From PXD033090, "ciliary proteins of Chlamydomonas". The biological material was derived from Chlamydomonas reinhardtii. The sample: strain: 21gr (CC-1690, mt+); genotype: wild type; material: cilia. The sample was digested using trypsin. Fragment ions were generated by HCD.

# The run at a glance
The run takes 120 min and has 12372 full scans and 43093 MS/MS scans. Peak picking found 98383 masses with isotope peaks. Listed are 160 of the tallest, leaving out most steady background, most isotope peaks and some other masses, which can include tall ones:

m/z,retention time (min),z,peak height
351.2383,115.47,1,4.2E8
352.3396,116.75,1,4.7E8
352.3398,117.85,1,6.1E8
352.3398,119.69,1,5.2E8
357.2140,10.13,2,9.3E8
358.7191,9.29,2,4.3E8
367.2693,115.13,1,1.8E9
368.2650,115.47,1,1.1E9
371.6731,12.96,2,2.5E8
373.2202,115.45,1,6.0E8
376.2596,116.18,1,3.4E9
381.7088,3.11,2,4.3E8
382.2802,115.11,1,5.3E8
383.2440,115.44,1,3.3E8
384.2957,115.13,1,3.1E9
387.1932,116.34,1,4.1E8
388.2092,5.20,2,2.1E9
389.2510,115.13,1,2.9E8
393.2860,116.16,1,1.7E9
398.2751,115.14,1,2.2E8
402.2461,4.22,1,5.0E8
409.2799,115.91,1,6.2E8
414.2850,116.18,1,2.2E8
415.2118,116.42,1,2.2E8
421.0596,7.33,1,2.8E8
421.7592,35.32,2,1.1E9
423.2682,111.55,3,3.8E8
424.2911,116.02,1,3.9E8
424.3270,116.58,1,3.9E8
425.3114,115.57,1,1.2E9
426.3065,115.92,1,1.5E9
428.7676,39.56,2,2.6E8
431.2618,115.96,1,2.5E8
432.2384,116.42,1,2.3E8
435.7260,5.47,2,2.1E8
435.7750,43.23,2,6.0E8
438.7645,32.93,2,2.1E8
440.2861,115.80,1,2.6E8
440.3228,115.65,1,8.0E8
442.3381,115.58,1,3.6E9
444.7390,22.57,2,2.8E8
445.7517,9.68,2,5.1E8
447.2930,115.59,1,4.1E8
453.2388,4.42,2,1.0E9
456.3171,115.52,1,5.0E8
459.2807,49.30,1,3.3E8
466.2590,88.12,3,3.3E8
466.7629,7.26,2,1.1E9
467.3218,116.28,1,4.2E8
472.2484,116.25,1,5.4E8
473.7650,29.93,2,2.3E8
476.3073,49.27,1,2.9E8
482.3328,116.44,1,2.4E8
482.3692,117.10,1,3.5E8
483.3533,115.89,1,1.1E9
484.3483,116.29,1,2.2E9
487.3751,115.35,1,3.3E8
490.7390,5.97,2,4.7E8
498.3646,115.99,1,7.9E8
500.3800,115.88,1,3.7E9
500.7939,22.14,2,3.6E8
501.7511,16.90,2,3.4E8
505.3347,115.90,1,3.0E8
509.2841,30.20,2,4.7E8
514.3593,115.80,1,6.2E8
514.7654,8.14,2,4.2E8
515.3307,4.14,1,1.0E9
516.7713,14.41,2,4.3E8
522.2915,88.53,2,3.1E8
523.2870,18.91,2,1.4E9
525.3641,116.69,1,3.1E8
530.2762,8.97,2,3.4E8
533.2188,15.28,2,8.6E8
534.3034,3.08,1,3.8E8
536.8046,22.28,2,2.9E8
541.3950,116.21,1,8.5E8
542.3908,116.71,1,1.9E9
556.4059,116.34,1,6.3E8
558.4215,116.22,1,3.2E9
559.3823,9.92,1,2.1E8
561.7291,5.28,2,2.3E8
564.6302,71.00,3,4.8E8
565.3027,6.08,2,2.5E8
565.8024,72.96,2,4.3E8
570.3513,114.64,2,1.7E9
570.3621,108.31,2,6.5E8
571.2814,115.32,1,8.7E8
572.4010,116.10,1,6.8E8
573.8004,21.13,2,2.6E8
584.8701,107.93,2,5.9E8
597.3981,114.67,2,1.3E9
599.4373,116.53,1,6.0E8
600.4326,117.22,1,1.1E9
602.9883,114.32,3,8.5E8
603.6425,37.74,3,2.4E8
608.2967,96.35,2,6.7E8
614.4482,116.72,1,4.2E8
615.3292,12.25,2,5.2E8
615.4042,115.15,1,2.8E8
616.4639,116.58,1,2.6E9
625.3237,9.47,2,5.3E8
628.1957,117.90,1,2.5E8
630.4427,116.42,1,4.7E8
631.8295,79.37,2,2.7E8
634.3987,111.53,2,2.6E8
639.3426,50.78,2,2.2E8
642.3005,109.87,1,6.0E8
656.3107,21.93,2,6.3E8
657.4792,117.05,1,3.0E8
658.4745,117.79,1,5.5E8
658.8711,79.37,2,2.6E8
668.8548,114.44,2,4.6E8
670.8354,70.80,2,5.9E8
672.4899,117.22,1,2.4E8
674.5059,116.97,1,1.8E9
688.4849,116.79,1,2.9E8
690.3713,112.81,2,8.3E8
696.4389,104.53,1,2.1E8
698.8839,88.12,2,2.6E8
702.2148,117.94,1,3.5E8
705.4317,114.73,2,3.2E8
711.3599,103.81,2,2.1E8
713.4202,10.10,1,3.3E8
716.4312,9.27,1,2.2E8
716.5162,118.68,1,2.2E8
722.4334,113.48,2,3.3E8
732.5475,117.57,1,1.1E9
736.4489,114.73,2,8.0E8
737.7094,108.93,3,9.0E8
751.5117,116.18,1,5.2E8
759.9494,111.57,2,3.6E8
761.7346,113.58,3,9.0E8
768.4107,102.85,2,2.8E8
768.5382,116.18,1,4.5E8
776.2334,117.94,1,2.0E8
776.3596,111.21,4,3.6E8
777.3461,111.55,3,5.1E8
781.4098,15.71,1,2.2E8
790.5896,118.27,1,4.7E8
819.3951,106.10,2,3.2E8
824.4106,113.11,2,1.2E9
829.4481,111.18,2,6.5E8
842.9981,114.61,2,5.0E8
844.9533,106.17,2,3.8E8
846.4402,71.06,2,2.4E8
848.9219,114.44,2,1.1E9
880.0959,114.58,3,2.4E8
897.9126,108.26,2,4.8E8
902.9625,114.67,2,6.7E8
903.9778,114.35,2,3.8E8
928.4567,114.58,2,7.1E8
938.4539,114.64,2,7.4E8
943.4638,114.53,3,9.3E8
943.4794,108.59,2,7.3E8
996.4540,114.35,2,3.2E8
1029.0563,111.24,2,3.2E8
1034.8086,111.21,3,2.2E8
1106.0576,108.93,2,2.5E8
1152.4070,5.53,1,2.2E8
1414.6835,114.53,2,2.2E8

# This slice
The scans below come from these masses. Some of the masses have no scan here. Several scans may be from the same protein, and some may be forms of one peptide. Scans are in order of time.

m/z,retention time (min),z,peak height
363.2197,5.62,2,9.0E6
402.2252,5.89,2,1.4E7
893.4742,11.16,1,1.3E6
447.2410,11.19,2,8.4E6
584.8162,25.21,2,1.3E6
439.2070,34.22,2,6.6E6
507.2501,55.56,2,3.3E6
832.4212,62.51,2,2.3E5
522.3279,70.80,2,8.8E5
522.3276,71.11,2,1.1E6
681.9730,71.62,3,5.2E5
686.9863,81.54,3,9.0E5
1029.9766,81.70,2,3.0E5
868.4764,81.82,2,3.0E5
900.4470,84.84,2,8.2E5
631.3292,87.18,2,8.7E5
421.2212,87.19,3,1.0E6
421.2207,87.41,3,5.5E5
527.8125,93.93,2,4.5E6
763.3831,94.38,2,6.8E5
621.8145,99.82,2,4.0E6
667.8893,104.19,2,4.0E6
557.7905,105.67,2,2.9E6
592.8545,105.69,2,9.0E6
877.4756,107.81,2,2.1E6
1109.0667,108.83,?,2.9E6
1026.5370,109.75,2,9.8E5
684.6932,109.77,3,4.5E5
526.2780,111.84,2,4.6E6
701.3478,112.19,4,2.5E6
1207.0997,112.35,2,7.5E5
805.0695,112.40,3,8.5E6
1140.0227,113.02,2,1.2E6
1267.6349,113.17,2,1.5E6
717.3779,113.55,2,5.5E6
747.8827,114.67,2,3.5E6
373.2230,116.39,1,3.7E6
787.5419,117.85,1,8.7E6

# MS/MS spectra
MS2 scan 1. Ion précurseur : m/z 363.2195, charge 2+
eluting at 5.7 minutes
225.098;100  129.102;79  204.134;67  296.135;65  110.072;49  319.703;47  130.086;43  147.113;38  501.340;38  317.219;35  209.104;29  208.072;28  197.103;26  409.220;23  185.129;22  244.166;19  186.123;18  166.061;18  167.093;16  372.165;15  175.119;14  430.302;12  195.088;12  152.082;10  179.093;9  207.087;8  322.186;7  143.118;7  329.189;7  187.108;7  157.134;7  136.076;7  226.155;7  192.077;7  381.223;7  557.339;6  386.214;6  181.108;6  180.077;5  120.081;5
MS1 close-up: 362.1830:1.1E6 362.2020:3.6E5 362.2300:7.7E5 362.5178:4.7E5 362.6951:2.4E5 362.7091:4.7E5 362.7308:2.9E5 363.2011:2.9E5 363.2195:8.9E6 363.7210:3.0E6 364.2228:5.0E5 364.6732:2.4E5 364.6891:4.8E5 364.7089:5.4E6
Ion assignments: y1 at 147.113, y2 at 204.134, y3 at 317.219, y4 at 430.302, y5 at 501.340, y6++ at 319.703, b2 at 225.098, b3 at 296.135, b4 at 409.220, y1-H2O at 129.102, y1-NH3 at 130.086, y2-H2O at 186.123, y2-NH3 at 187.108, b2-H2O at 207.087, a2 at 197.103, a4 at 381.223, internal AL-CO at 157.134, internal HA-CO at 181.108, internal AL at 185.129, internal HA at 209.104, internal HAL at 322.186, H immonium at 110.072
Peptide: SHALLGK
How sure: 0.99
Source protein: MIR domain-containing protein (CHLRE_16g665450v5, A0A2K3CTW4)

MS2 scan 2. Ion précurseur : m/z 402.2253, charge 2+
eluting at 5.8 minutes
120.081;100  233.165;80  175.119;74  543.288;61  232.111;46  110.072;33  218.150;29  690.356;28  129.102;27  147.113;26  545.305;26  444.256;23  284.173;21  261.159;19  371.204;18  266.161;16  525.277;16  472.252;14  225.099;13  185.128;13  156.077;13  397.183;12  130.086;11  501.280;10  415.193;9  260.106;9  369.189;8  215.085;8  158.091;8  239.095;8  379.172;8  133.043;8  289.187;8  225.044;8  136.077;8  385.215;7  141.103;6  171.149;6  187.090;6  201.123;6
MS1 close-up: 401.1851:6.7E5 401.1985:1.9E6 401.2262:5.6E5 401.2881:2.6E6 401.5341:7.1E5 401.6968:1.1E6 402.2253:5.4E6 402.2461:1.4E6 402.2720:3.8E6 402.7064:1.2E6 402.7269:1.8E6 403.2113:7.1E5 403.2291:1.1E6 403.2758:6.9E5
Ion assignments: y1 at 147.113, y2 at 284.173, y3 at 371.204, y4 at 472.252, y5 at 543.288, y6 at 690.356, b2 at 261.159, y1-H2O at 129.102, y1-NH3 at 130.086, y2-H2O at 266.161, y5-H2O at 525.277, a2 at 233.165, internal SH at 225.099, internal ATSH at 397.183, H immonium at 110.072, F immonium at 120.081
Peptide: LFATSHK
How sure: 0.99
Source protein: MIR domain-containing protein (CHLRE_16g665450v5, A0A2K3CTW4)

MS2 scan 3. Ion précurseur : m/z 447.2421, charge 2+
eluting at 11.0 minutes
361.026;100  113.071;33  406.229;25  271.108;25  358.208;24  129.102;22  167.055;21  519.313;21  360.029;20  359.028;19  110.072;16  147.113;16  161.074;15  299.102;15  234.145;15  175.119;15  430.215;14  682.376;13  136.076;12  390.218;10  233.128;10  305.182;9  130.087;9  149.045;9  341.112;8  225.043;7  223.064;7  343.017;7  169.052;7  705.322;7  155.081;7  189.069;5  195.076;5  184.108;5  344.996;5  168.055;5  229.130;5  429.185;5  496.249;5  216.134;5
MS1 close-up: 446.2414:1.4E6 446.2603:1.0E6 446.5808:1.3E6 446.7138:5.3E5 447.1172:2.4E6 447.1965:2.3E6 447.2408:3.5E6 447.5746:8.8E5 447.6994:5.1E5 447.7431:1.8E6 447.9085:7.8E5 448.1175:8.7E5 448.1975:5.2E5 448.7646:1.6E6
Ion assignments: y1 at 147.113, y2 at 234.145, y3 at 305.182, y4 at 406.229, y5 at 519.313, y6 at 682.376, y7++ at 390.218, y1-H2O at 129.102, y1-NH3 at 130.087, y2-H2O at 216.134, b2-NH3 at 195.076, a2 at 184.108, Y immonium at 136.076
Peptide: NPYLTASK
How sure: 0.99
Source protein: MIR domain-containing protein (CHLRE_16g665450v5, A0A2K3CTW4)

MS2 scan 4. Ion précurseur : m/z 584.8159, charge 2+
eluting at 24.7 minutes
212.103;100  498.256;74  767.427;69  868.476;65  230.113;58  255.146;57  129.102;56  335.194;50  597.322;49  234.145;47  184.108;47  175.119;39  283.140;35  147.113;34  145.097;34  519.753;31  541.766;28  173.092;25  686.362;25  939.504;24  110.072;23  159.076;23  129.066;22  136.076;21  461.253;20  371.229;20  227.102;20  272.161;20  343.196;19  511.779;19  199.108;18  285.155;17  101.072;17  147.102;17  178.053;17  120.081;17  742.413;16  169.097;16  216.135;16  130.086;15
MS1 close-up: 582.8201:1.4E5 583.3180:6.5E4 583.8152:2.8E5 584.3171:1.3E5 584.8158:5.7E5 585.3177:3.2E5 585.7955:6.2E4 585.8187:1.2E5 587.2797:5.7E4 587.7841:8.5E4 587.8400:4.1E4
Ion assignments: y1 at 147.113, y2 at 234.145, y3 at 335.194, y4 at 498.256, y5 at 597.322, y7 at 767.427, y8 at 868.476, y9 at 939.504, b2 at 129.066, b3 at 230.113, y1-H2O at 129.102, y1-NH3 at 130.086, y2-H2O at 216.135, y9-H2O++ at 461.253, y10-H2O++ at 511.779, b3-H2O at 212.103, b4-H2O at 283.140, a2 at 101.072, internal TA-CO at 145.097, internal GT at 159.076, internal TA at 173.092, internal TGL at 272.161, internal ATGL at 343.196, internal TGLV at 371.229, Y immonium at 136.076
Peptide: AGTATGLVYTSK
How sure: 0.99
Source protein: Uncharacterized protein (CHLRE_18g750047v5, A0A2K3CNK7)

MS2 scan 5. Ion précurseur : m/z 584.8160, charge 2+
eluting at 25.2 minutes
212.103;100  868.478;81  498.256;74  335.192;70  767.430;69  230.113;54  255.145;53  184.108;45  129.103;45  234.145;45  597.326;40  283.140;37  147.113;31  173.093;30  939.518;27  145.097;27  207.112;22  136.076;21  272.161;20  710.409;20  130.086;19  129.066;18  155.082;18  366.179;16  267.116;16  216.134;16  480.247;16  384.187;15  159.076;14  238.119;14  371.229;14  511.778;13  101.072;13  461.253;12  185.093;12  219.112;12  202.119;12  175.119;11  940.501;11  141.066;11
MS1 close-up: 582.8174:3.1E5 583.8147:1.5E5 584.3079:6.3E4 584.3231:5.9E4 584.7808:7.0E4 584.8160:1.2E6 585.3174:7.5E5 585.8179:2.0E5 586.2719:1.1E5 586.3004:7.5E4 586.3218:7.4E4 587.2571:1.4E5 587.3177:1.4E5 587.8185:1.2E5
The same precursor as scan 4. The peaks in common include that scan's y1, y2, y3, y4, y5, y7, y8 and y9.
Ion assignments: y1 at 147.113, y2 at 234.145, y3 at 335.192, y4 at 498.256, y5 at 597.326, y6 at 710.409, y7 at 767.430, y8 at 868.478, y9 at 939.518, b2 at 129.066, b3 at 230.113, y1-H2O at 129.103, y1-NH3 at 130.086, y2-H2O at 216.134, y4-H2O at 480.247, y9-H2O++ at 461.253, y10-H2O++ at 511.778, b3-H2O at 212.103, b4-H2O at 283.140, b5-H2O at 384.187, a2 at 101.072, a3 at 202.119, internal GT-H2O at 141.066, internal TA-CO at 145.097, internal TA-H2O at 155.082, internal GT at 159.076, internal TA at 173.093, internal TGL at 272.161, internal TGLV at 371.229, Y immonium at 136.076
Peptide: AGTATGLVYTSK
How sure: 0.99
Source protein: Uncharacterized protein (CHLRE_18g750047v5, A0A2K3CNK7)

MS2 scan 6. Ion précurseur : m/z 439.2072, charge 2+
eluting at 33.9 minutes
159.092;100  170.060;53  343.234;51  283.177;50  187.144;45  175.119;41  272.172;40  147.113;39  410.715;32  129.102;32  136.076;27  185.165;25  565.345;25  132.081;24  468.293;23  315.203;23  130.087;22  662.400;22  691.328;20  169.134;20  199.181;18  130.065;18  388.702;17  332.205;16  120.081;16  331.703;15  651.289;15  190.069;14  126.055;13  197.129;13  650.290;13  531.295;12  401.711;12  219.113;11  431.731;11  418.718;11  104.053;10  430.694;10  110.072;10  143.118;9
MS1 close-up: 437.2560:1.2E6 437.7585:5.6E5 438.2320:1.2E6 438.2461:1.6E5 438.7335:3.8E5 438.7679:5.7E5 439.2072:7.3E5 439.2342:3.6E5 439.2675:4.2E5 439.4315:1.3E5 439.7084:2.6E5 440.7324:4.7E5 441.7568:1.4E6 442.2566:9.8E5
Ion assignments: y1 at 147.113, y3 at 343.234, y5 at 531.295, y6 at 691.328, y1-H2O at 129.102, y1-NH3 at 130.087, precursor-NH3++ at 430.694, M immonium at 104.053, W immonium at 159.092
Peptide: WC(+57.02)GMPVK
How sure: 0.99
Source protein: MIR domain-containing protein (CHLRE_16g665450v5, A0A2K3CTW4)

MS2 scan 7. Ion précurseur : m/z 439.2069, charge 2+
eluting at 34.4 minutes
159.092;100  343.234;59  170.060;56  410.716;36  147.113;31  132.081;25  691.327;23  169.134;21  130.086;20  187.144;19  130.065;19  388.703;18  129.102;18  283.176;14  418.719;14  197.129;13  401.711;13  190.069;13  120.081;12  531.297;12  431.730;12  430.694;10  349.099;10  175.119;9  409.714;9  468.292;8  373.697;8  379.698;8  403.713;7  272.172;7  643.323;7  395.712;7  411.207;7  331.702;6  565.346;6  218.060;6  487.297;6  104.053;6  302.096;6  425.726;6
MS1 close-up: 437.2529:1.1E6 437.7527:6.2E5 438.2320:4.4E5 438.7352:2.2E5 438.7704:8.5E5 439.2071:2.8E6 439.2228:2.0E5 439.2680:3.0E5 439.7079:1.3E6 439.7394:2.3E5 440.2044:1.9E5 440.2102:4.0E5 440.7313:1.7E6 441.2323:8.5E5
The same precursor as scan 6. The peaks in common include scan 6's y1, y3, y5 and y6.
Ion assignments: y1 at 147.113, y3 at 343.234, y5 at 531.297, y6 at 691.327, y1-H2O at 129.102, y1-NH3 at 130.086, precursor-NH3++ at 430.694, internal C(+57.02)GM at 349.099, M immonium at 104.053, W immonium at 159.092
Peptide: WC(+57.02)GMPVK
How sure: 0.99
Source protein: MIR domain-containing protein (CHLRE_16g665450v5, A0A2K3CTW4)

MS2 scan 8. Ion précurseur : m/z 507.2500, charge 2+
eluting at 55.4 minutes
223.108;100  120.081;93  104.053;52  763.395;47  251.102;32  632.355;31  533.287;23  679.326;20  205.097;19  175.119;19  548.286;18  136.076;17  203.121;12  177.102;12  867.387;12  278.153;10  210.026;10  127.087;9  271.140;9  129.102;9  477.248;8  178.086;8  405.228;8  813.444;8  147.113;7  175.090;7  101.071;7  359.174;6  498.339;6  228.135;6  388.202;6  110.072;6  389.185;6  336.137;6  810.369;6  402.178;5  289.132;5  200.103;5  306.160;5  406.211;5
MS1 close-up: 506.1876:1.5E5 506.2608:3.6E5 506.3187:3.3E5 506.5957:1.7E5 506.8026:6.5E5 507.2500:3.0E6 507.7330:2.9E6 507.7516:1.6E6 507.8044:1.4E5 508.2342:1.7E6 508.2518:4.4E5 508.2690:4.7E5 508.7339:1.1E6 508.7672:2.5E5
Ion assignments: y1 at 175.119, y2 at 306.160, y3 at 405.228, y4 at 533.287, y5 at 632.355, y6 at 763.395, b2 at 251.102, y2-NH3 at 289.132, y3-NH3 at 388.202, a2 at 223.108, internal VQ at 228.135, internal MVQ at 359.174, Q immonium at 101.071, M immonium at 104.053, Y immonium at 136.076
Peptide: SYMVQVMR
How sure: 0.99
Source protein: MIR domain-containing protein (CHLRE_16g665450v5, A0A2K3CTW4)
Another precursor seems to contribute: FGMMAAQMK, charge 2, m/z 507.73; its peaks: y1 at 147.113, b2 at 205.097, y2 at 278.153, b3 at 336.137, y3 at 406.211, y4 at 477.248, y5 at 548.286, y6 at 679.326, y7 at 810.369, y8 at 867.387

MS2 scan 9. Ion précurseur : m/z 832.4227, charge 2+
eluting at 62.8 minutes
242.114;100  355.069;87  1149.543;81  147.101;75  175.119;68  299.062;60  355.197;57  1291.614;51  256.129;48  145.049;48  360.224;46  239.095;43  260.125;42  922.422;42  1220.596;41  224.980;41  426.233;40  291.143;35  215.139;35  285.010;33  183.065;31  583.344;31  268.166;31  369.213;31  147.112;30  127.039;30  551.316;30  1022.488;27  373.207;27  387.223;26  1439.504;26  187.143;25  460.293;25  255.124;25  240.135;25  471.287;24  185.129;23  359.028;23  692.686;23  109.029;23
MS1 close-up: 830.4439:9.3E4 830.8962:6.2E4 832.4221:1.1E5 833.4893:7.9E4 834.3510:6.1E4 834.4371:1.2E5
Ion assignments: y1 at 147.112, y3 at 360.224, y8 at 922.422, y11 at 1149.543, y12 at 1220.596, y13 at 1291.614, b3 at 260.125, b4 at 373.207, b3-H2O at 242.114, b4-H2O at 355.197, b5-H2O at 426.233
Peptide: ASTLAAGAVC(+57.02)SDTVNVK
How sure: 0.90
Source protein: Uncharacterized protein (CHLRE_18g750047v5, A0A2K3CNK7)

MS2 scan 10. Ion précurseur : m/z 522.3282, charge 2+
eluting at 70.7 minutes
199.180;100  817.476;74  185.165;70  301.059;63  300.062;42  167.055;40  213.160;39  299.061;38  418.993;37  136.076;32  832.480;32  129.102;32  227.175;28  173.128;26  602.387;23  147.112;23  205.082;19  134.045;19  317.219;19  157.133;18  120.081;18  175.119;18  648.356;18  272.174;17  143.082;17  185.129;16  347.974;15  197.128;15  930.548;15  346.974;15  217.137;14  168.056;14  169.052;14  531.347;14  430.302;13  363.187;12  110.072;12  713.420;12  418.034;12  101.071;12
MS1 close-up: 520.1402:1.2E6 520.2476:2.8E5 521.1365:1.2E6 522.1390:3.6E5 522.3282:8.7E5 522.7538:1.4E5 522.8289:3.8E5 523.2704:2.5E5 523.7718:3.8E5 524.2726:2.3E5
Ion assignments: y1 at 147.112, y3 at 317.219, y4 at 430.302, y5 at 531.347, y6 at 602.387, y8 at 817.476, b2 at 227.175, y1-H2O at 129.102, y7-NH3 at 713.420, a2 at 199.180, Q immonium at 101.071
Peptide: ILSQATLGLK
How sure: 0.99
Source protein: Uncharacterized protein (CHLRE_18g750047v5, A0A2K3CNK7)

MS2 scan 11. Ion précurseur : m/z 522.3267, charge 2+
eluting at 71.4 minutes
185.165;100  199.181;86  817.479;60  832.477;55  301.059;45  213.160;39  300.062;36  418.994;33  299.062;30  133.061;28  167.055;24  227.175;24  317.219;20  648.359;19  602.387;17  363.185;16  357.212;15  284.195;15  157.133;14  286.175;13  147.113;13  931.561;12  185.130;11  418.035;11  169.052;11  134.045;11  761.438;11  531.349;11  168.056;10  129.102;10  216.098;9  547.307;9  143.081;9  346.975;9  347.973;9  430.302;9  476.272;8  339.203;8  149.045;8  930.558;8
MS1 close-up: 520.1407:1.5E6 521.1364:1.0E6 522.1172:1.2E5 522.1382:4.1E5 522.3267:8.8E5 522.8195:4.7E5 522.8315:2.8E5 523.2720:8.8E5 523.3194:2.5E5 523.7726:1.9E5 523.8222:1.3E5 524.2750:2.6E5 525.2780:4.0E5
Same precursor as scan 10. Shared peaks include that scan's b2, y1, y3, y4, y5, y6 and y8.
Ion assignments: y1 at 147.113, y3 at 317.219, y4 at 430.302, y5 at 531.349, y6 at 602.387, y8 at 817.479, y9 at 930.558, b2 at 227.175, y1-H2O at 129.102, y7-NH3++ at 357.212, a2 at 199.181, internal ATL at 286.175
Peptide: ILSQATLGLK
How sure: 0.99
Source protein: Uncharacterized protein (CHLRE_18g750047v5, A0A2K3CNK7)
Another precursor seems to contribute: IVAITALSEK, charge 2, m/z 522.82; its peaks: b2 at 213.160, b3 at 284.195, y3 at 363.185, y4 at 476.272, y5 at 547.307, y6 at 648.359, y7 at 761.438, y8 at 832.477

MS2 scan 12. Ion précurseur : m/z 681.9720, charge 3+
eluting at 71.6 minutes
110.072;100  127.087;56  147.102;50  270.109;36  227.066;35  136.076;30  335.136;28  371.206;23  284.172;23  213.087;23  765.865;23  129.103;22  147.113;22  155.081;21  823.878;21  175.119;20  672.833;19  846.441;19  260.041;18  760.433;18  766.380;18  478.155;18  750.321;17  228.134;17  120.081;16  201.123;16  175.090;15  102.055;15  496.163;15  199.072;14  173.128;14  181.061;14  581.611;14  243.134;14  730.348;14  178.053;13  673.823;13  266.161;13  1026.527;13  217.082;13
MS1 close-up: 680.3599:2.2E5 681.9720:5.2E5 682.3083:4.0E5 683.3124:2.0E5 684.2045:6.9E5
Ion assignments: y1 at 147.113, y2 at 284.172, y3 at 371.206, y6 at 760.433, y8 at 1026.527, y11++ at 672.833, y12++ at 730.348, y13++ at 765.865, y15+++ at 581.611, y1-H2O at 129.103, y2-H2O at 266.161, b2-H2O at 227.066, b5-H2O at 496.163, a1 at 102.055, a2 at 217.082, internal GP-CO at 127.087, internal GP at 155.081, internal LS-CO at 173.128, internal LS at 201.123, internal PD at 213.087, internal DGP at 270.109, H immonium at 110.072, F immonium at 120.081, Y immonium at 136.076
Peptide: EDGPDADGNFHEYLLSHK
How sure: 0.90
Source protein: MIR domain-containing protein (CHLRE_16g665450v5, A0A2K3CTW4)

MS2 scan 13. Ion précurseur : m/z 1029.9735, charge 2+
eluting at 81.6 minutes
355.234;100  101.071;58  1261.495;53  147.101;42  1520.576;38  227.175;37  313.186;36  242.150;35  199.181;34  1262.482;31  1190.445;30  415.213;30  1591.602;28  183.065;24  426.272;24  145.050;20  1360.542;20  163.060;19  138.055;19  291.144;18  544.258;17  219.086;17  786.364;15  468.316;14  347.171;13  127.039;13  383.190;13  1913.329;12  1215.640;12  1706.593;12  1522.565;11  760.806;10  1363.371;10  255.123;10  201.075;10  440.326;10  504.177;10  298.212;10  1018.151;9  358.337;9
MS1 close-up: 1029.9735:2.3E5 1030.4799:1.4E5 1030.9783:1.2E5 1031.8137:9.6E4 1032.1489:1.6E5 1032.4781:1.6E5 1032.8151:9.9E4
Ion assignments: y3 at 415.213, y4 at 544.258, y6 at 786.364, y9 at 1190.445, y10 at 1261.495, y11 at 1360.542, y12 at 1520.576, y12++ at 760.806, y13 at 1591.602, b2 at 227.175, b3 at 355.234, b4 at 468.316, a2 at 199.181, a4 at 440.326, internal LQ at 242.150, internal QLA at 313.186, internal LQLA at 426.272, Q immonium at 101.071
Peptide: ILQLAC(+57.02)VAC(+57.02)EDNQEHMK
How sure: 0.99
Source protein: MIR domain-containing protein (CHLRE_16g665450v5, A0A2K3CTW4)

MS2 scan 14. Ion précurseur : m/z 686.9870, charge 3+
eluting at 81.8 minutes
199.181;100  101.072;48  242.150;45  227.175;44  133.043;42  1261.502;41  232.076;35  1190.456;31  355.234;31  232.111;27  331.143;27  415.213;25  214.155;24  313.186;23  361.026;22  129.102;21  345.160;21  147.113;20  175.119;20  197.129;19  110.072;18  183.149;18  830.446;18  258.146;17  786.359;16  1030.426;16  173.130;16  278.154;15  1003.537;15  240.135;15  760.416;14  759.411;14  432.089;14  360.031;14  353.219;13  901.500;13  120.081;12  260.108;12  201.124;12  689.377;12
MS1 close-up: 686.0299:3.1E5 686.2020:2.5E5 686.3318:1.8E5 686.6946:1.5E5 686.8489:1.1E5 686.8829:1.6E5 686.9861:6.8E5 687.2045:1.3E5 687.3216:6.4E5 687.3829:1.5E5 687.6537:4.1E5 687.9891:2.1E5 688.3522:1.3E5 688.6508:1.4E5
The same neutral mass as scan 13, at another charge and at about the same time. The peaks in common include scan 13's b2, b3, y3, y6, y9 and y10.
Ion assignments: y1 at 147.113, y2 at 278.154, y3 at 415.213, y6 at 786.359, y8 at 1030.426, y9 at 1190.456, y10 at 1261.502, b2 at 227.175, b3 at 355.234, y1-H2O at 129.102, a2 at 199.181, internal QLA at 313.186, internal AC(+57.02)V at 331.143, internal LAC(+57.02) at 345.160, Q immonium at 101.072, H immonium at 110.072, C(cam) immonium at 133.043
Peptide: ILQLAC(+57.02)VAC(+57.02)EDNQEHMK
How sure: 0.99
Source protein: MIR domain-containing protein (CHLRE_16g665450v5, A0A2K3CTW4)

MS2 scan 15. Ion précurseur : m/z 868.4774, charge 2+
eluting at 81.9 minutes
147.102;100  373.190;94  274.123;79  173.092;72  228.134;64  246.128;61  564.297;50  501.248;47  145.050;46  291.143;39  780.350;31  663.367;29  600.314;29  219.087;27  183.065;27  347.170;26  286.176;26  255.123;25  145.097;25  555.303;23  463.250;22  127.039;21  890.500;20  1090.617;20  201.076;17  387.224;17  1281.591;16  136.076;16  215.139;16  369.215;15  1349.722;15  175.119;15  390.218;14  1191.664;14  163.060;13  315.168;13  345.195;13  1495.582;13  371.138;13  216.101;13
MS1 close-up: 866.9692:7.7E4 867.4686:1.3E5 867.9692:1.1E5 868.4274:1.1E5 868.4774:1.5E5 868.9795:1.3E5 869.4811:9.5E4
Ion assignments: y4 at 463.250, y5 at 564.297, y6 at 663.367, y8 at 890.500, y10 at 1090.617, y11 at 1191.664, y13 at 1349.722, b2 at 173.092, b3 at 286.176, b4 at 387.224, b4-H2O at 369.215, a2 at 145.097, internal TVN at 315.168
Peptide: TAITGTTTVNIVTSQTK
How sure: 0.99
Source protein: Uncharacterized protein (CHLRE_18g750047v5, A0A2K3CNK7)

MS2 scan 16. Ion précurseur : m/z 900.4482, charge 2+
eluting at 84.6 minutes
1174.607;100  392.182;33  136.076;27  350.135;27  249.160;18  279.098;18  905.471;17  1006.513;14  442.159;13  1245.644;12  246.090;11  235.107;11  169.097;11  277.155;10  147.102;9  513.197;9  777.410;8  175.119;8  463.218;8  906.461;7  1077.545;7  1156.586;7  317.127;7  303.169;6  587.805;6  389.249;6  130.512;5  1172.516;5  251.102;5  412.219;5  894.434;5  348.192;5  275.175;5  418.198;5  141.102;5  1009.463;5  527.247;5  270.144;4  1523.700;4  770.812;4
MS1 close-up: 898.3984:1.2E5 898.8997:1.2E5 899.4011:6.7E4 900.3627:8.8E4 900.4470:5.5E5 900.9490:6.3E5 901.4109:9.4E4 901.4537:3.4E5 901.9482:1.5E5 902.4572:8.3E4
Ion assignments: y1 at 175.119, y3 at 389.249, y7 at 777.410, y9 at 905.471, y10 at 1006.513, y11 at 1077.545, y12 at 1174.607, y12++ at 587.805, y13 at 1245.644, b2 at 277.155, b3 at 392.182, y12-H2O at 1156.586, a2 at 249.160, internal AP-CO at 141.102, internal AP at 169.097, internal YA at 235.107, internal YD-CO at 251.102, internal PAT at 270.144, internal YD at 279.098, internal DYA at 350.135, internal YDY at 442.159, internal YDYA at 513.197, Y immonium at 136.076
Peptide: LYDYAPATGASTAEITR
How sure: 0.99
Source protein: Uncharacterized protein (CHLRE_18g750047v5, A0A2K3CNK7)

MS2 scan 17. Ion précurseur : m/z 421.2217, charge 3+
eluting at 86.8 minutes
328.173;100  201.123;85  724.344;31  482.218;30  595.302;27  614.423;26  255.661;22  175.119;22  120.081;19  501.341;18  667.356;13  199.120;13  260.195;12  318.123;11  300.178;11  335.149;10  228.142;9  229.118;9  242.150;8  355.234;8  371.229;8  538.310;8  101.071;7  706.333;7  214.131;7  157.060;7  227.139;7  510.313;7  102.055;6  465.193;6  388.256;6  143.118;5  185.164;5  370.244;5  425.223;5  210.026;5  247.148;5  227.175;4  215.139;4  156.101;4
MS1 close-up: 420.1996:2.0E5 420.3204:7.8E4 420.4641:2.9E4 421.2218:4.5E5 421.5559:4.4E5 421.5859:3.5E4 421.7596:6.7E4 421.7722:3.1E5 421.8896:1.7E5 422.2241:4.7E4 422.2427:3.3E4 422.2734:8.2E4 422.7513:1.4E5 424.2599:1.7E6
Ion assignments: y1 at 175.119, y2 at 335.149, y3 at 482.218, y4 at 595.302, y5 at 724.344, b2 at 214.131, b3 at 328.173, b4 at 425.223, b5 at 538.310, b6 at 667.356, y2-NH3 at 318.123, y3-NH3 at 465.193, y5-H2O at 706.333, a3 at 300.178, a5 at 510.313, E immonium at 102.055, F immonium at 120.081
Peptide: GRNPLEIFC(+57.02)R
How sure: 0.99
Source protein: MIR domain-containing protein (CHLRE_16g665450v5, A0A2K3CTW4)

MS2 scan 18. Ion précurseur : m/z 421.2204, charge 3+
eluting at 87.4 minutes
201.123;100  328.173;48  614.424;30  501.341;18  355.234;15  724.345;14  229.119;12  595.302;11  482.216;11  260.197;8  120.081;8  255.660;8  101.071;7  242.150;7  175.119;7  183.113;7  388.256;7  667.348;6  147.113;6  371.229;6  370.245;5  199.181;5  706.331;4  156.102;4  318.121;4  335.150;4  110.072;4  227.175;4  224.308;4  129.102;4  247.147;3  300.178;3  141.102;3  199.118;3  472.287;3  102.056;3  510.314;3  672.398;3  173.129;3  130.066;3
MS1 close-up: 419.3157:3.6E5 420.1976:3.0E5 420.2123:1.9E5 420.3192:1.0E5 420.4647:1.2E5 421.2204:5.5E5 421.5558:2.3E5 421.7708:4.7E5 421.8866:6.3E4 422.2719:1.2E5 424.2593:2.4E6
The same precursor as scan 17. The peaks in common include scan 17's b3, b6, y1, y2, y3, y4 and y5.
Ion assignments: y1 at 175.119, y2 at 335.150, y3 at 482.216, y4 at 595.302, y5 at 724.345, b3 at 328.173, b6 at 667.348, y2-NH3 at 318.121, y5-H2O at 706.331, a3 at 300.178, E immonium at 102.056, F immonium at 120.081
Peptide: GRNPLEIFC(+57.02)R
How sure: 0.99
Source protein: MIR domain-containing protein (CHLRE_16g665450v5, A0A2K3CTW4)

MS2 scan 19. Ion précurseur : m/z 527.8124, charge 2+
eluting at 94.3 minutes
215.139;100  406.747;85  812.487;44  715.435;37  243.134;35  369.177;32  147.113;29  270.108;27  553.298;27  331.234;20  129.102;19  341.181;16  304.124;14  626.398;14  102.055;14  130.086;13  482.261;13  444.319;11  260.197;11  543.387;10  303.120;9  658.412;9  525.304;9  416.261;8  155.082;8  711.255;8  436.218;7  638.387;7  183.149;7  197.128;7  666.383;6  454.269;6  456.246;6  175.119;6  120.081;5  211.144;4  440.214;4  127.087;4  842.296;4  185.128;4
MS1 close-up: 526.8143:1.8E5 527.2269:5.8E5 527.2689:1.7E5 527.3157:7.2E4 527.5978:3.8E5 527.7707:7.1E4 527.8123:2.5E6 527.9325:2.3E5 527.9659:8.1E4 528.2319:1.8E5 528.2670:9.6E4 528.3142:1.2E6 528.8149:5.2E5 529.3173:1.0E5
Ion assignments: y1 at 147.113, y2 at 260.197, y3 at 331.234, y4 at 444.319, y5 at 543.387, y6 at 658.412, y7 at 715.435, y8 at 812.487, y8++ at 406.747, b2 at 243.134, y1-H2O at 129.102, y1-NH3 at 130.086, a2 at 215.139, internal PG-CO at 127.087, internal PG at 155.082, internal IA at 185.128, internal PGD at 270.108, internal PGDV at 369.177, internal PGDVI at 482.261, internal PGDVIA at 553.298, E immonium at 102.055
Peptide: LEPGDVIALK
How sure: 0.99
Source protein: MIR domain-containing protein (CHLRE_16g665450v5, A0A2K3CTW4)
Another precursor seems to contribute: VEDHDDMLPILQR, charge 3, m/z 527.60; its peaks: y1 at 175.119, y3 at 416.261, y5 at 626.398, b6 at 711.255, b7 at 842.296

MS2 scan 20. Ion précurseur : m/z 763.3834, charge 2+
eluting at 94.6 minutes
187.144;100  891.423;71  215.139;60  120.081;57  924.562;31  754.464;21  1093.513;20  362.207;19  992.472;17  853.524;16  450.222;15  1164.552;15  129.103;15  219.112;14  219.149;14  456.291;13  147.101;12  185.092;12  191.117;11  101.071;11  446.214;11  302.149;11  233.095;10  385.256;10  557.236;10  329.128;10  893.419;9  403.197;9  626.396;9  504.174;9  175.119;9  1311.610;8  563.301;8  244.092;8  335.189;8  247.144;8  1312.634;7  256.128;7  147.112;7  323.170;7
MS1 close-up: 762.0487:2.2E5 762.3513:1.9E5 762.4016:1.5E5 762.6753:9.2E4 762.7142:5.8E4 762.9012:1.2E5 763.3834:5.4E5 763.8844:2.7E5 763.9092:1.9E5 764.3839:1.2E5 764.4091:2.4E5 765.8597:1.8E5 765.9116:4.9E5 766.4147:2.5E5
Ion assignments: y1 at 147.112, y3 at 335.189, y4 at 450.222, y5 at 563.301, y8 at 891.423, y8++ at 446.214, y9 at 992.472, y10 at 1093.513, y11 at 1164.552, y12 at 1311.610, b2 at 215.139, b3 at 362.207, y1-H2O at 129.103, a2 at 187.144, internal FA-CO at 191.117, internal FA at 219.112, internal PC(+57.02)A at 329.128, internal PC(+57.02)ALD at 557.236, F immonium at 120.081
Peptide: TLFATTPC(+57.02)ALDSTK
How sure: 0.99
Source protein: Uncharacterized protein (CHLRE_18g750047v5, A0A2K3CNK7)
Another precursor seems to contribute: MEQDVAVQAVAPLR, charge 2, m/z 763.91; its peaks: y1 at 175.119, y3 at 385.256, y4 at 456.291, b4 at 504.174, y6 at 626.396, y8 at 853.524, y9 at 924.562

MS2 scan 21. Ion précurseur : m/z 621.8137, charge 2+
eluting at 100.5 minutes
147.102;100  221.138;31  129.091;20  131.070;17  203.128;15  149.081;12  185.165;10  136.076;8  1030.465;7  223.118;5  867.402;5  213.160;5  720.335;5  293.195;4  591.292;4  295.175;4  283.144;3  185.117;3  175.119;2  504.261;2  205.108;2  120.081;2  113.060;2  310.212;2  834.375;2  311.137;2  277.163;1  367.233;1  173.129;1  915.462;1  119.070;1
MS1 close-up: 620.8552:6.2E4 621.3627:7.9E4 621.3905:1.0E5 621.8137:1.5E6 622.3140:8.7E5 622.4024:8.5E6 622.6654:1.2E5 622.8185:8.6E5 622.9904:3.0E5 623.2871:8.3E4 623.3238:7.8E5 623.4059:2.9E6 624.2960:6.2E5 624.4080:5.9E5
Ion assignments: y1 at 175.119, y4 at 504.261, y5 at 591.292, y6 at 720.335, y7 at 867.402, y8 at 1030.465, b2 at 213.160, a2 at 185.165, F immonium at 120.081, Y immonium at 136.076
Peptide: VLYFESPMTR
How sure: 0.99
Source protein: MIR domain-containing protein (CHLRE_16g665450v5, A0A2K3CTW4)

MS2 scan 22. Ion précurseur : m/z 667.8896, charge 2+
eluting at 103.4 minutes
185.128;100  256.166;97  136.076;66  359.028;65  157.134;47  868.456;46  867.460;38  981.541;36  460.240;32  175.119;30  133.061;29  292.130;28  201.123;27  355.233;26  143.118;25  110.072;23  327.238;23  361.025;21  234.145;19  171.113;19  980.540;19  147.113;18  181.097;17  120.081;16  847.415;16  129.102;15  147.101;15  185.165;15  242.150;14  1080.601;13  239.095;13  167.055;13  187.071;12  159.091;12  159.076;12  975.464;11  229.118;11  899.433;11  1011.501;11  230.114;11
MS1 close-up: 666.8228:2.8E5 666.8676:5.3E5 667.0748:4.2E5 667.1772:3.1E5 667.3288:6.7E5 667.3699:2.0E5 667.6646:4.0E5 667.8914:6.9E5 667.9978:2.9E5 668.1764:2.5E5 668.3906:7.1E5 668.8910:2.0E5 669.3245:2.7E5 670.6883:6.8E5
Ion assignments: y1 at 147.113, y8 at 867.460, y9 at 980.540, b2 at 185.128, b3 at 256.166, b4 at 355.233, y1-H2O at 129.102, a2 at 157.134, a4 at 327.238, Y immonium at 136.076
Peptide: ALAVLGSTQYAIK
How sure: 0.85
Source protein: MIR domain-containing protein (CHLRE_16g665450v5, A0A2K3CTW4)

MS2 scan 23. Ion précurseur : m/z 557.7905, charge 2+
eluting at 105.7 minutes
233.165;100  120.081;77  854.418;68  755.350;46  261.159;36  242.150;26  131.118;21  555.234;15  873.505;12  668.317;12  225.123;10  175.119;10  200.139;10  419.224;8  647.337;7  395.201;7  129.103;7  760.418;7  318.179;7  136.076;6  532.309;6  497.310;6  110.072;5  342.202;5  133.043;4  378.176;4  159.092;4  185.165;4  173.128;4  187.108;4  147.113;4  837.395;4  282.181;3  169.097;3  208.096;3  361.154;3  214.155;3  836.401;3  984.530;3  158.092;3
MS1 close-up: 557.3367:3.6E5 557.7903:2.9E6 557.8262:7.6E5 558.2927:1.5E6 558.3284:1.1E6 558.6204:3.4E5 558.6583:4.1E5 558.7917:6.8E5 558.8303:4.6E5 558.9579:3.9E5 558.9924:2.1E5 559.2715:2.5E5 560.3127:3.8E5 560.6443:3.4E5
Ion assignments: y1 at 175.119, y3 at 395.201, y4 at 555.234, y5 at 668.317, y6 at 755.350, y6++ at 378.176, y7 at 854.418, b2 at 261.159, y1-NH3 at 158.092, y7-H2O at 836.401, y7-NH3 at 837.395, a2 at 233.165, internal VS-H2O at 169.097, internal VS at 187.108, internal SLC(+57.02) at 361.154, F immonium at 120.081, C(cam) immonium at 133.043, Y immonium at 136.076
Peptide: FIVSLC(+57.02)YGR
How sure: 0.99
Source protein: MIR domain-containing protein (CHLRE_16g665450v5, A0A2K3CTW4)

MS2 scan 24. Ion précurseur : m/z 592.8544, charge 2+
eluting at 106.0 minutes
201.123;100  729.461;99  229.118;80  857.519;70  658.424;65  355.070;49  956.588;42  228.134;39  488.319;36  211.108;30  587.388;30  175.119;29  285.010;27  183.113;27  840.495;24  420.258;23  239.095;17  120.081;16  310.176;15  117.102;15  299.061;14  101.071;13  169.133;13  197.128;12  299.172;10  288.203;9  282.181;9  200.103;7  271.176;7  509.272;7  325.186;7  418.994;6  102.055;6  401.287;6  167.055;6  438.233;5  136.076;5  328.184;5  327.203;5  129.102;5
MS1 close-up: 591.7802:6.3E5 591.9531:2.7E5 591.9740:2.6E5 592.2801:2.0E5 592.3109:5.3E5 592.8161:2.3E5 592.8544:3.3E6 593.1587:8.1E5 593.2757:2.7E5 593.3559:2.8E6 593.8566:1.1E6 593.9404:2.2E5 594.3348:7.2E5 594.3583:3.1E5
Ion assignments: y1 at 175.119, y2 at 288.203, y3 at 401.287, y4 at 488.319, y5 at 587.388, y6 at 658.424, y7 at 729.461, y8 at 857.519, y9 at 956.588, b2 at 229.118, b3 at 328.184, y2-NH3 at 271.176, y8-NH3 at 840.495, y8-H2O++ at 420.258, b2-H2O at 211.108, b3-H2O at 310.176, b4-H2O at 438.233, b5-H2O at 509.272, a1 at 102.055, a2 at 201.123, internal QA at 200.103, internal VQ at 228.134, internal VQA at 299.172, internal VVQ at 327.203, Q immonium at 101.071
Peptide: EVVQAAVSLIR
How sure: 0.99
Source protein: MIR domain-containing protein (CHLRE_16g665450v5, A0A2K3CTW4)

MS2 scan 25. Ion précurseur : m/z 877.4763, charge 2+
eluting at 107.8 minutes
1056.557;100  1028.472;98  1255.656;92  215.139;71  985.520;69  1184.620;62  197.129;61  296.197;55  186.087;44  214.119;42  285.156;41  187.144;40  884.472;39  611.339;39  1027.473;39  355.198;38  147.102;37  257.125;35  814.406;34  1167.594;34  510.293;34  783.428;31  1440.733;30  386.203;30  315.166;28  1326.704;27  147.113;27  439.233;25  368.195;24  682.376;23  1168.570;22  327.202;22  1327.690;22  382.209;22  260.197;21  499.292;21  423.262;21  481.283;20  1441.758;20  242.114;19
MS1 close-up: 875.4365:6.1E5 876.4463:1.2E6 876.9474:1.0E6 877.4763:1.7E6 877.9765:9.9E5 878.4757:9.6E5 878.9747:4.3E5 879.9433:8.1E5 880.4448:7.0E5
Ion assignments: y1 at 147.113, y2 at 260.197, y3 at 423.262, y4 at 510.293, y5 at 611.339, y6 at 682.376, y7 at 783.428, y8 at 884.472, y9 at 985.520, y10 at 1056.557, y11 at 1184.620, y12 at 1255.656, y13 at 1326.704, y14 at 1440.733, b2 at 215.139, b5 at 499.292, y11-NH3 at 1167.594, b2-H2O at 197.129, b3-H2O at 296.197, b5-H2O at 481.283, a2 at 187.144, internal NA at 186.087, internal VN at 214.119, internal NAA at 257.125, internal VNA at 285.156, internal TVN at 315.166, internal TVNA at 386.203
Peptide: LTVNAAQATTTATSYLK
How sure: 0.99
Source protein: Uncharacterized protein (CHLRE_18g750047v5, A0A2K3CNK7)

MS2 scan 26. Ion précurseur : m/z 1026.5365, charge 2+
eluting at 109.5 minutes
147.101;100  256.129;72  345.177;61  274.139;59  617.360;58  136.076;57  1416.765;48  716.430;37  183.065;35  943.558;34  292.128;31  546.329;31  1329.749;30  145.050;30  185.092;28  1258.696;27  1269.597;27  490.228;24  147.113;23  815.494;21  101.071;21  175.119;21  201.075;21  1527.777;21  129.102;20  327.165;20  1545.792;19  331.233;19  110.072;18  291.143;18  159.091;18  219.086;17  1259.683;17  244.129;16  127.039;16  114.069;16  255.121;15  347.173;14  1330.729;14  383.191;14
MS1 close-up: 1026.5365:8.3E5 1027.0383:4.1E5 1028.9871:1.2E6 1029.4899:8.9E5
Ion assignments: y1 at 147.113, y3 at 331.233, y5 at 546.329, y6 at 617.360, y7 at 716.430, y8 at 815.494, y9 at 943.558, y12 at 1258.696, y13 at 1329.749, y14 at 1416.765, b3 at 274.139, b4 at 345.177, y1-H2O at 129.102, b2-H2O at 185.092, b3-H2O at 256.129, b4-H2O at 327.165, b5-H2O at 490.228, internal TAA at 244.129, internal YQ at 292.128, Q immonium at 101.071, Y immonium at 136.076
Peptide: TTAAYQSADTVQVVASQALK
How sure: 0.99
Source protein: Uncharacterized protein (CHLRE_18g750047v5, A0A2K3CNK7)

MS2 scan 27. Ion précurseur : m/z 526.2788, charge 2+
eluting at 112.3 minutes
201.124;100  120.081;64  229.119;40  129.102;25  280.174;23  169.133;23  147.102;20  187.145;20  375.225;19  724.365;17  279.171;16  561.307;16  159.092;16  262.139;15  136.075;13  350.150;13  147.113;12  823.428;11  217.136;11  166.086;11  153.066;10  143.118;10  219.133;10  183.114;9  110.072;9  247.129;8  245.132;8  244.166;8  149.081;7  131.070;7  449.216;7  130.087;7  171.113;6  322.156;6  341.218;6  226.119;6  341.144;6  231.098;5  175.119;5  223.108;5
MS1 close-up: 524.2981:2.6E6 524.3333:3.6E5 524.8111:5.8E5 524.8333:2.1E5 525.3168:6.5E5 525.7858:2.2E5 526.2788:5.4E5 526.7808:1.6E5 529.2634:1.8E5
Ion assignments: y1 at 147.113, y2 at 262.139, y3 at 375.225, y4 at 561.307, y5 at 724.365, y6 at 823.428, b2 at 229.119, y1-H2O at 129.102, y1-NH3 at 130.087, a2 at 201.124, internal YW-CO at 322.156, internal YW at 350.150, internal VYW at 449.216, Y immonium at 136.075, W immonium at 159.092
Peptide: DLVYWLDK
How sure: 0.99
Source protein: MIR domain-containing protein (CHLRE_16g665450v5, A0A2K3CTW4)

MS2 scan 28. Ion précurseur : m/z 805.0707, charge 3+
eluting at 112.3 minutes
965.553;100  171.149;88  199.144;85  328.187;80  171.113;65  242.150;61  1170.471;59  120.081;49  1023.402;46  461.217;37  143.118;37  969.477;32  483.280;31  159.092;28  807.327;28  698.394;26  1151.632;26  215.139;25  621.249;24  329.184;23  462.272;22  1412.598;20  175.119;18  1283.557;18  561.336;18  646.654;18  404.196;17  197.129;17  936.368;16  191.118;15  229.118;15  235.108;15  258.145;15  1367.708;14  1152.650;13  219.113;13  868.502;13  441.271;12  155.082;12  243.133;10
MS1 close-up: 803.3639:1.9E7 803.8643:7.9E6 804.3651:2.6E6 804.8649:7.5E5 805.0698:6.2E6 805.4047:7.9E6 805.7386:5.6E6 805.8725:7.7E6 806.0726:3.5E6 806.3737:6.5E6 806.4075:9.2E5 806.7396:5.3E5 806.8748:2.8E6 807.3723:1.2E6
Ion assignments: y1 at 175.119, y4 at 462.272, y5 at 561.336, y6 at 698.394, y8 at 868.502, y9 at 965.553, y9++ at 483.280, y10 at 1151.632, y12 at 1367.708, y18++ at 969.477, b2 at 171.113, b3 at 242.150, a2 at 143.118, internal PG at 155.082, internal AF-CO at 191.118, internal AF at 219.113, internal FS at 235.108, F immonium at 120.081, W immonium at 159.092
Peptide: GLAFSPGSNSQSEWPGLHVSSIR
How sure: 0.99
Source protein: MIR domain-containing protein (CHLRE_16g665450v5, A0A2K3CTW4)
Another precursor seems to contribute: VVEIFSEWC(+57.02)GPC(+57.02)K, charge 2, m/z 805.87; its peaks: b2 at 199.144, b3 at 328.187, y3 at 404.196, b4 at 441.271, y4 at 461.217, y5 at 621.249, y6 at 807.327, y7 at 936.368, y8 at 1023.402, y9 at 1170.471, y10 at 1283.557, y11 at 1412.598

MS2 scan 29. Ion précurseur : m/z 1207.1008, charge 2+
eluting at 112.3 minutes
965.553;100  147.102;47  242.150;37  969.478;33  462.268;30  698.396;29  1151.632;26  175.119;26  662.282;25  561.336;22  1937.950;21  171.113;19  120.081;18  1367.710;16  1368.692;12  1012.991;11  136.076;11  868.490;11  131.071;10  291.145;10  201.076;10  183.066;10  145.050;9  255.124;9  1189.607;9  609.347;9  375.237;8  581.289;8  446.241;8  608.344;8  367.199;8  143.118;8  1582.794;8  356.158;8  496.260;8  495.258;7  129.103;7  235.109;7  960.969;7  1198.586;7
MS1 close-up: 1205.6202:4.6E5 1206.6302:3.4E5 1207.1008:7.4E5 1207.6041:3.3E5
Same neutral mass as scan 28, in a different charge state and at about the same time. Shared peaks include scan 28's y1, y4, y5, y6, y9, y10, y12 and y18++.
Ion assignments: y1 at 175.119, y3 at 375.237, y4 at 462.268, y5 at 561.336, y6 at 698.396, y9 at 965.553, y10 at 1151.632, y12 at 1367.710, y14 at 1582.794, y18 at 1937.950, y18++ at 969.478, y19++ at 1012.991, b2 at 171.113, b3 at 242.150, y18-NH3++ at 960.969, a2 at 143.118, precursor-NH3++ at 1198.586, internal FS at 235.109, internal PGSN at 356.158, F immonium at 120.081
Peptide: GLAFSPGSNSQSEWPGLHVSSIR
How sure: 0.99
Source protein: MIR domain-containing protein (CHLRE_16g665450v5, A0A2K3CTW4)

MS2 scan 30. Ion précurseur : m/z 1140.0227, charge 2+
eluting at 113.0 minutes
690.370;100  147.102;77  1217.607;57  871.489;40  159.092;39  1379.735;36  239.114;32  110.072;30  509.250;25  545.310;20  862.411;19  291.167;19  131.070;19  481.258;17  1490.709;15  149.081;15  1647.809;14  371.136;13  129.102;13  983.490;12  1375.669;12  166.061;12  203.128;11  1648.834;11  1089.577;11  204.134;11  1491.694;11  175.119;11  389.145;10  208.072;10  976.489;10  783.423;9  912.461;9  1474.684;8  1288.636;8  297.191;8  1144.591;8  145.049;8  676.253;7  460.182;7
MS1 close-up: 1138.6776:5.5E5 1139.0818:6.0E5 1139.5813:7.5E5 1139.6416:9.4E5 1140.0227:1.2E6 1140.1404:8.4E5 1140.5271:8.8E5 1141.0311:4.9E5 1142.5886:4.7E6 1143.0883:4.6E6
Ion assignments: y1 at 175.119, y6 at 783.423, y7 at 912.461, y8 at 983.490, y10 at 1217.607, y11 at 1288.636, y12 at 1375.669, y13 at 1490.709, b3 at 389.145, b4 at 460.182, b6 at 676.253, b3-H2O at 371.136, H immonium at 110.072, W immonium at 159.092
Peptide: DSWADTIDSAPHAEYQAVFR
How sure: 0.99
Source protein: MIR domain-containing protein (CHLRE_16g665450v5, A0A2K3CTW4)

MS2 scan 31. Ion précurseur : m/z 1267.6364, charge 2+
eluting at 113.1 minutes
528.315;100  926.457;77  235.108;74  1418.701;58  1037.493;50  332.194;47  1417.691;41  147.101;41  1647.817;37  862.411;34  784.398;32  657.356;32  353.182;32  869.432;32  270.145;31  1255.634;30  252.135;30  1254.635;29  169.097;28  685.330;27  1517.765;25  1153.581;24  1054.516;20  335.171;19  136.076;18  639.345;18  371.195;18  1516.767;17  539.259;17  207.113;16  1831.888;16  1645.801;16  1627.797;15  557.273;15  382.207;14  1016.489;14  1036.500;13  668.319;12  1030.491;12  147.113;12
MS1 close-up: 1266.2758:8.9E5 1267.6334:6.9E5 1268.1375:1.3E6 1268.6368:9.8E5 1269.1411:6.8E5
Ion assignments: y1 at 147.113, y3 at 332.194, y5 at 528.315, y6 at 657.356, y8 at 869.432, y9 at 926.457, y10 at 1054.516, y11 at 1153.581, y12 at 1254.635, y13 at 1417.691, y14 at 1516.767, b2 at 235.108, y6-H2O at 639.345, y10-H2O at 1036.500, y10-NH3 at 1037.493, y15-NH3 at 1627.797, b15-H2O at 1647.817, a2 at 207.113, internal PA at 169.097, internal PAT-H2O at 252.135, internal PAT at 270.145, internal PATT at 371.195, internal VQGP at 382.207, internal PATTW at 557.273, internal PATTWQ at 685.330, Y immonium at 136.076, y12 M+1 at 1255.634, y13 M+1 at 1418.701, y14 M+1 at 1517.765
Peptide: YAVPATTWQVYTVQGPDEPVGQK
How sure: 0.99
Source protein: MIR domain-containing protein (CHLRE_16g665450v5, A0A2K3CTW4)

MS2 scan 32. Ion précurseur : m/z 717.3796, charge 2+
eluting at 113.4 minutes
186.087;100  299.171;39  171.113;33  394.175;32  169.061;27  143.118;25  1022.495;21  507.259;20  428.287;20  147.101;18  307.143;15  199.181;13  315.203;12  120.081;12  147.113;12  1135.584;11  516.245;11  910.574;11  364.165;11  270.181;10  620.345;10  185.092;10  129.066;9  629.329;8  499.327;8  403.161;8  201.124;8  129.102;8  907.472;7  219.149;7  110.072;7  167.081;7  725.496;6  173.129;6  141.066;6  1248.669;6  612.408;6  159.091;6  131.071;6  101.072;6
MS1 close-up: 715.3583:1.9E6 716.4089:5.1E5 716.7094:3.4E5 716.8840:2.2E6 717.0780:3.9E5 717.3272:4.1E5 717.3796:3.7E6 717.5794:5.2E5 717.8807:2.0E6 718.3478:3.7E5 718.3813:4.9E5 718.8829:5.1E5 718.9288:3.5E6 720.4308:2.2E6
Ion assignments: y1 at 147.113, y2 at 307.143, y3 at 394.175, y4 at 507.259, y5 at 620.345, y7 at 907.472, y8 at 1022.495, y9 at 1135.584, y10 at 1248.669, b2 at 186.087, b3 at 299.171, y1-H2O at 129.102, b2-NH3 at 169.061, internal IS-CO at 173.129, internal IS at 201.124, internal DTW at 403.161, internal IDTW at 516.245, Q immonium at 101.072, W immonium at 159.091
Peptide: GQLIDTWIISC(+57.02)K
How sure: 0.99
Source protein: MIR domain-containing protein (CHLRE_16g665450v5, A0A2K3CTW4)

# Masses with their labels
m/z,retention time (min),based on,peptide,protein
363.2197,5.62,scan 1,SHALLGK,MIR domain-containing protein (A0A2K3CTW4)
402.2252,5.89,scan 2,LFATSHK,MIR domain-containing protein (A0A2K3CTW4)
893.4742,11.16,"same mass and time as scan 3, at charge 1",NPYLTASK,MIR domain-containing protein (A0A2K3CTW4)
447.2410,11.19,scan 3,NPYLTASK,MIR domain-containing protein (A0A2K3CTW4)
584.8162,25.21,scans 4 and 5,AGTATGLVYTSK,Uncharacterized protein (A0A2K3CNK7)
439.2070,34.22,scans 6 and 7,WC(+57.02)GMPVK,MIR domain-containing protein (A0A2K3CTW4)
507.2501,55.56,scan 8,SYMVQVMR,MIR domain-containing protein (A0A2K3CTW4)
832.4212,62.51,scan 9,ASTLAAGAVC(+57.02)SDTVNVK,Uncharacterized protein (A0A2K3CNK7)
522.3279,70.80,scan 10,ILSQATLGLK,Uncharacterized protein (A0A2K3CNK7)
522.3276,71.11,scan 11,ILSQATLGLK,Uncharacterized protein (A0A2K3CNK7)
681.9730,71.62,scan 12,EDGPDADGNFHEYLLSHK,MIR domain-containing protein (A0A2K3CTW4)
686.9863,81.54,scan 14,ILQLAC(+57.02)VAC(+57.02)EDNQEHMK,MIR domain-containing protein (A0A2K3CTW4)
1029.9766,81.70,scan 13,ILQLAC(+57.02)VAC(+57.02)EDNQEHMK,MIR domain-containing protein (A0A2K3CTW4)
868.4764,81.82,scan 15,TAITGTTTVNIVTSQTK,Uncharacterized protein (A0A2K3CNK7)
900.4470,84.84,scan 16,LYDYAPATGASTAEITR,Uncharacterized protein (A0A2K3CNK7)
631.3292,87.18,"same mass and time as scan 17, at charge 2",GRNPLEIFC(+57.02)R,MIR domain-containing protein (A0A2K3CTW4)
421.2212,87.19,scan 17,GRNPLEIFC(+57.02)R,MIR domain-containing protein (A0A2K3CTW4)
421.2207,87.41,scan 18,GRNPLEIFC(+57.02)R,MIR domain-containing protein (A0A2K3CTW4)
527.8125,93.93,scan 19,LEPGDVIALK,MIR domain-containing protein (A0A2K3CTW4)
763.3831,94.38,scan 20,TLFATTPC(+57.02)ALDSTK,Uncharacterized protein (A0A2K3CNK7)
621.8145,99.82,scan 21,VLYFESPMTR,MIR domain-containing protein (A0A2K3CTW4)
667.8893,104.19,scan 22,ALAVLGSTQYAIK,MIR domain-containing protein (A0A2K3CTW4)
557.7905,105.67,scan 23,FIVSLC(+57.02)YGR,MIR domain-containing protein (A0A2K3CTW4)
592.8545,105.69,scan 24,EVVQAAVSLIR,MIR domain-containing protein (A0A2K3CTW4)
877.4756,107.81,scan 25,LTVNAAQATTTATSYLK,Uncharacterized protein (A0A2K3CNK7)
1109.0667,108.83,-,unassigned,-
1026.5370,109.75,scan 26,TTAAYQSADTVQVVASQALK,Uncharacterized protein (A0A2K3CNK7)
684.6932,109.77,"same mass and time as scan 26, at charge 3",TTAAYQSADTVQVVASQALK,Uncharacterized protein (A0A2K3CNK7)
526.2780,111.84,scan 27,DLVYWLDK,MIR domain-containing protein (A0A2K3CTW4)
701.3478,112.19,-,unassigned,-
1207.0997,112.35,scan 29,GLAFSPGSNSQSEWPGLHVSSIR,MIR domain-containing protein (A0A2K3CTW4)
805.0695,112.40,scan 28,GLAFSPGSNSQSEWPGLHVSSIR,MIR domain-containing protein (A0A2K3CTW4)
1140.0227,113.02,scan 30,DSWADTIDSAPHAEYQAVFR,MIR domain-containing protein (A0A2K3CTW4)
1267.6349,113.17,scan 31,YAVPATTWQVYTVQGPDEPVGQK,MIR domain-containing protein (A0A2K3CTW4)
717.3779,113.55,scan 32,GQLIDTWIISC(+57.02)K,MIR domain-containing protein (A0A2K3CTW4)
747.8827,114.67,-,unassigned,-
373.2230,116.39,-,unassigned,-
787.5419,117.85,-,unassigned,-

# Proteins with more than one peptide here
- Scans 1, 2, 3, 6, 7, 8, 12, 13, 14, 17, 18, 19, 21, 22, 23, 24, 27, 28, 29, 30, 31 and 32: 18 peptides of MIR domain-containing protein (CHLRE_16g665450v5, A0A2K3CTW4). These scans cover residues 105-122, 218-250, 265-272, 340-349, 372-378, 484-506, 614-626, 640-667, 686-692, 695-701, 713-729, 766-776, 814-823, 834-845, 900-908 and 947-954 of its 3210 residues.
- Scans 4, 5, 9, 10, 11, 15, 16, 20, 25 and 26: 8 peptides of Uncharacterized protein (CHLRE_18g750047v5, A0A2K3CNK7). These scans cover residues 1479-1495, 1873-1889, 2352-2380, 2595-2604, 2690-2709, 3006-3022 and 3275-3288 of its 4534 residues.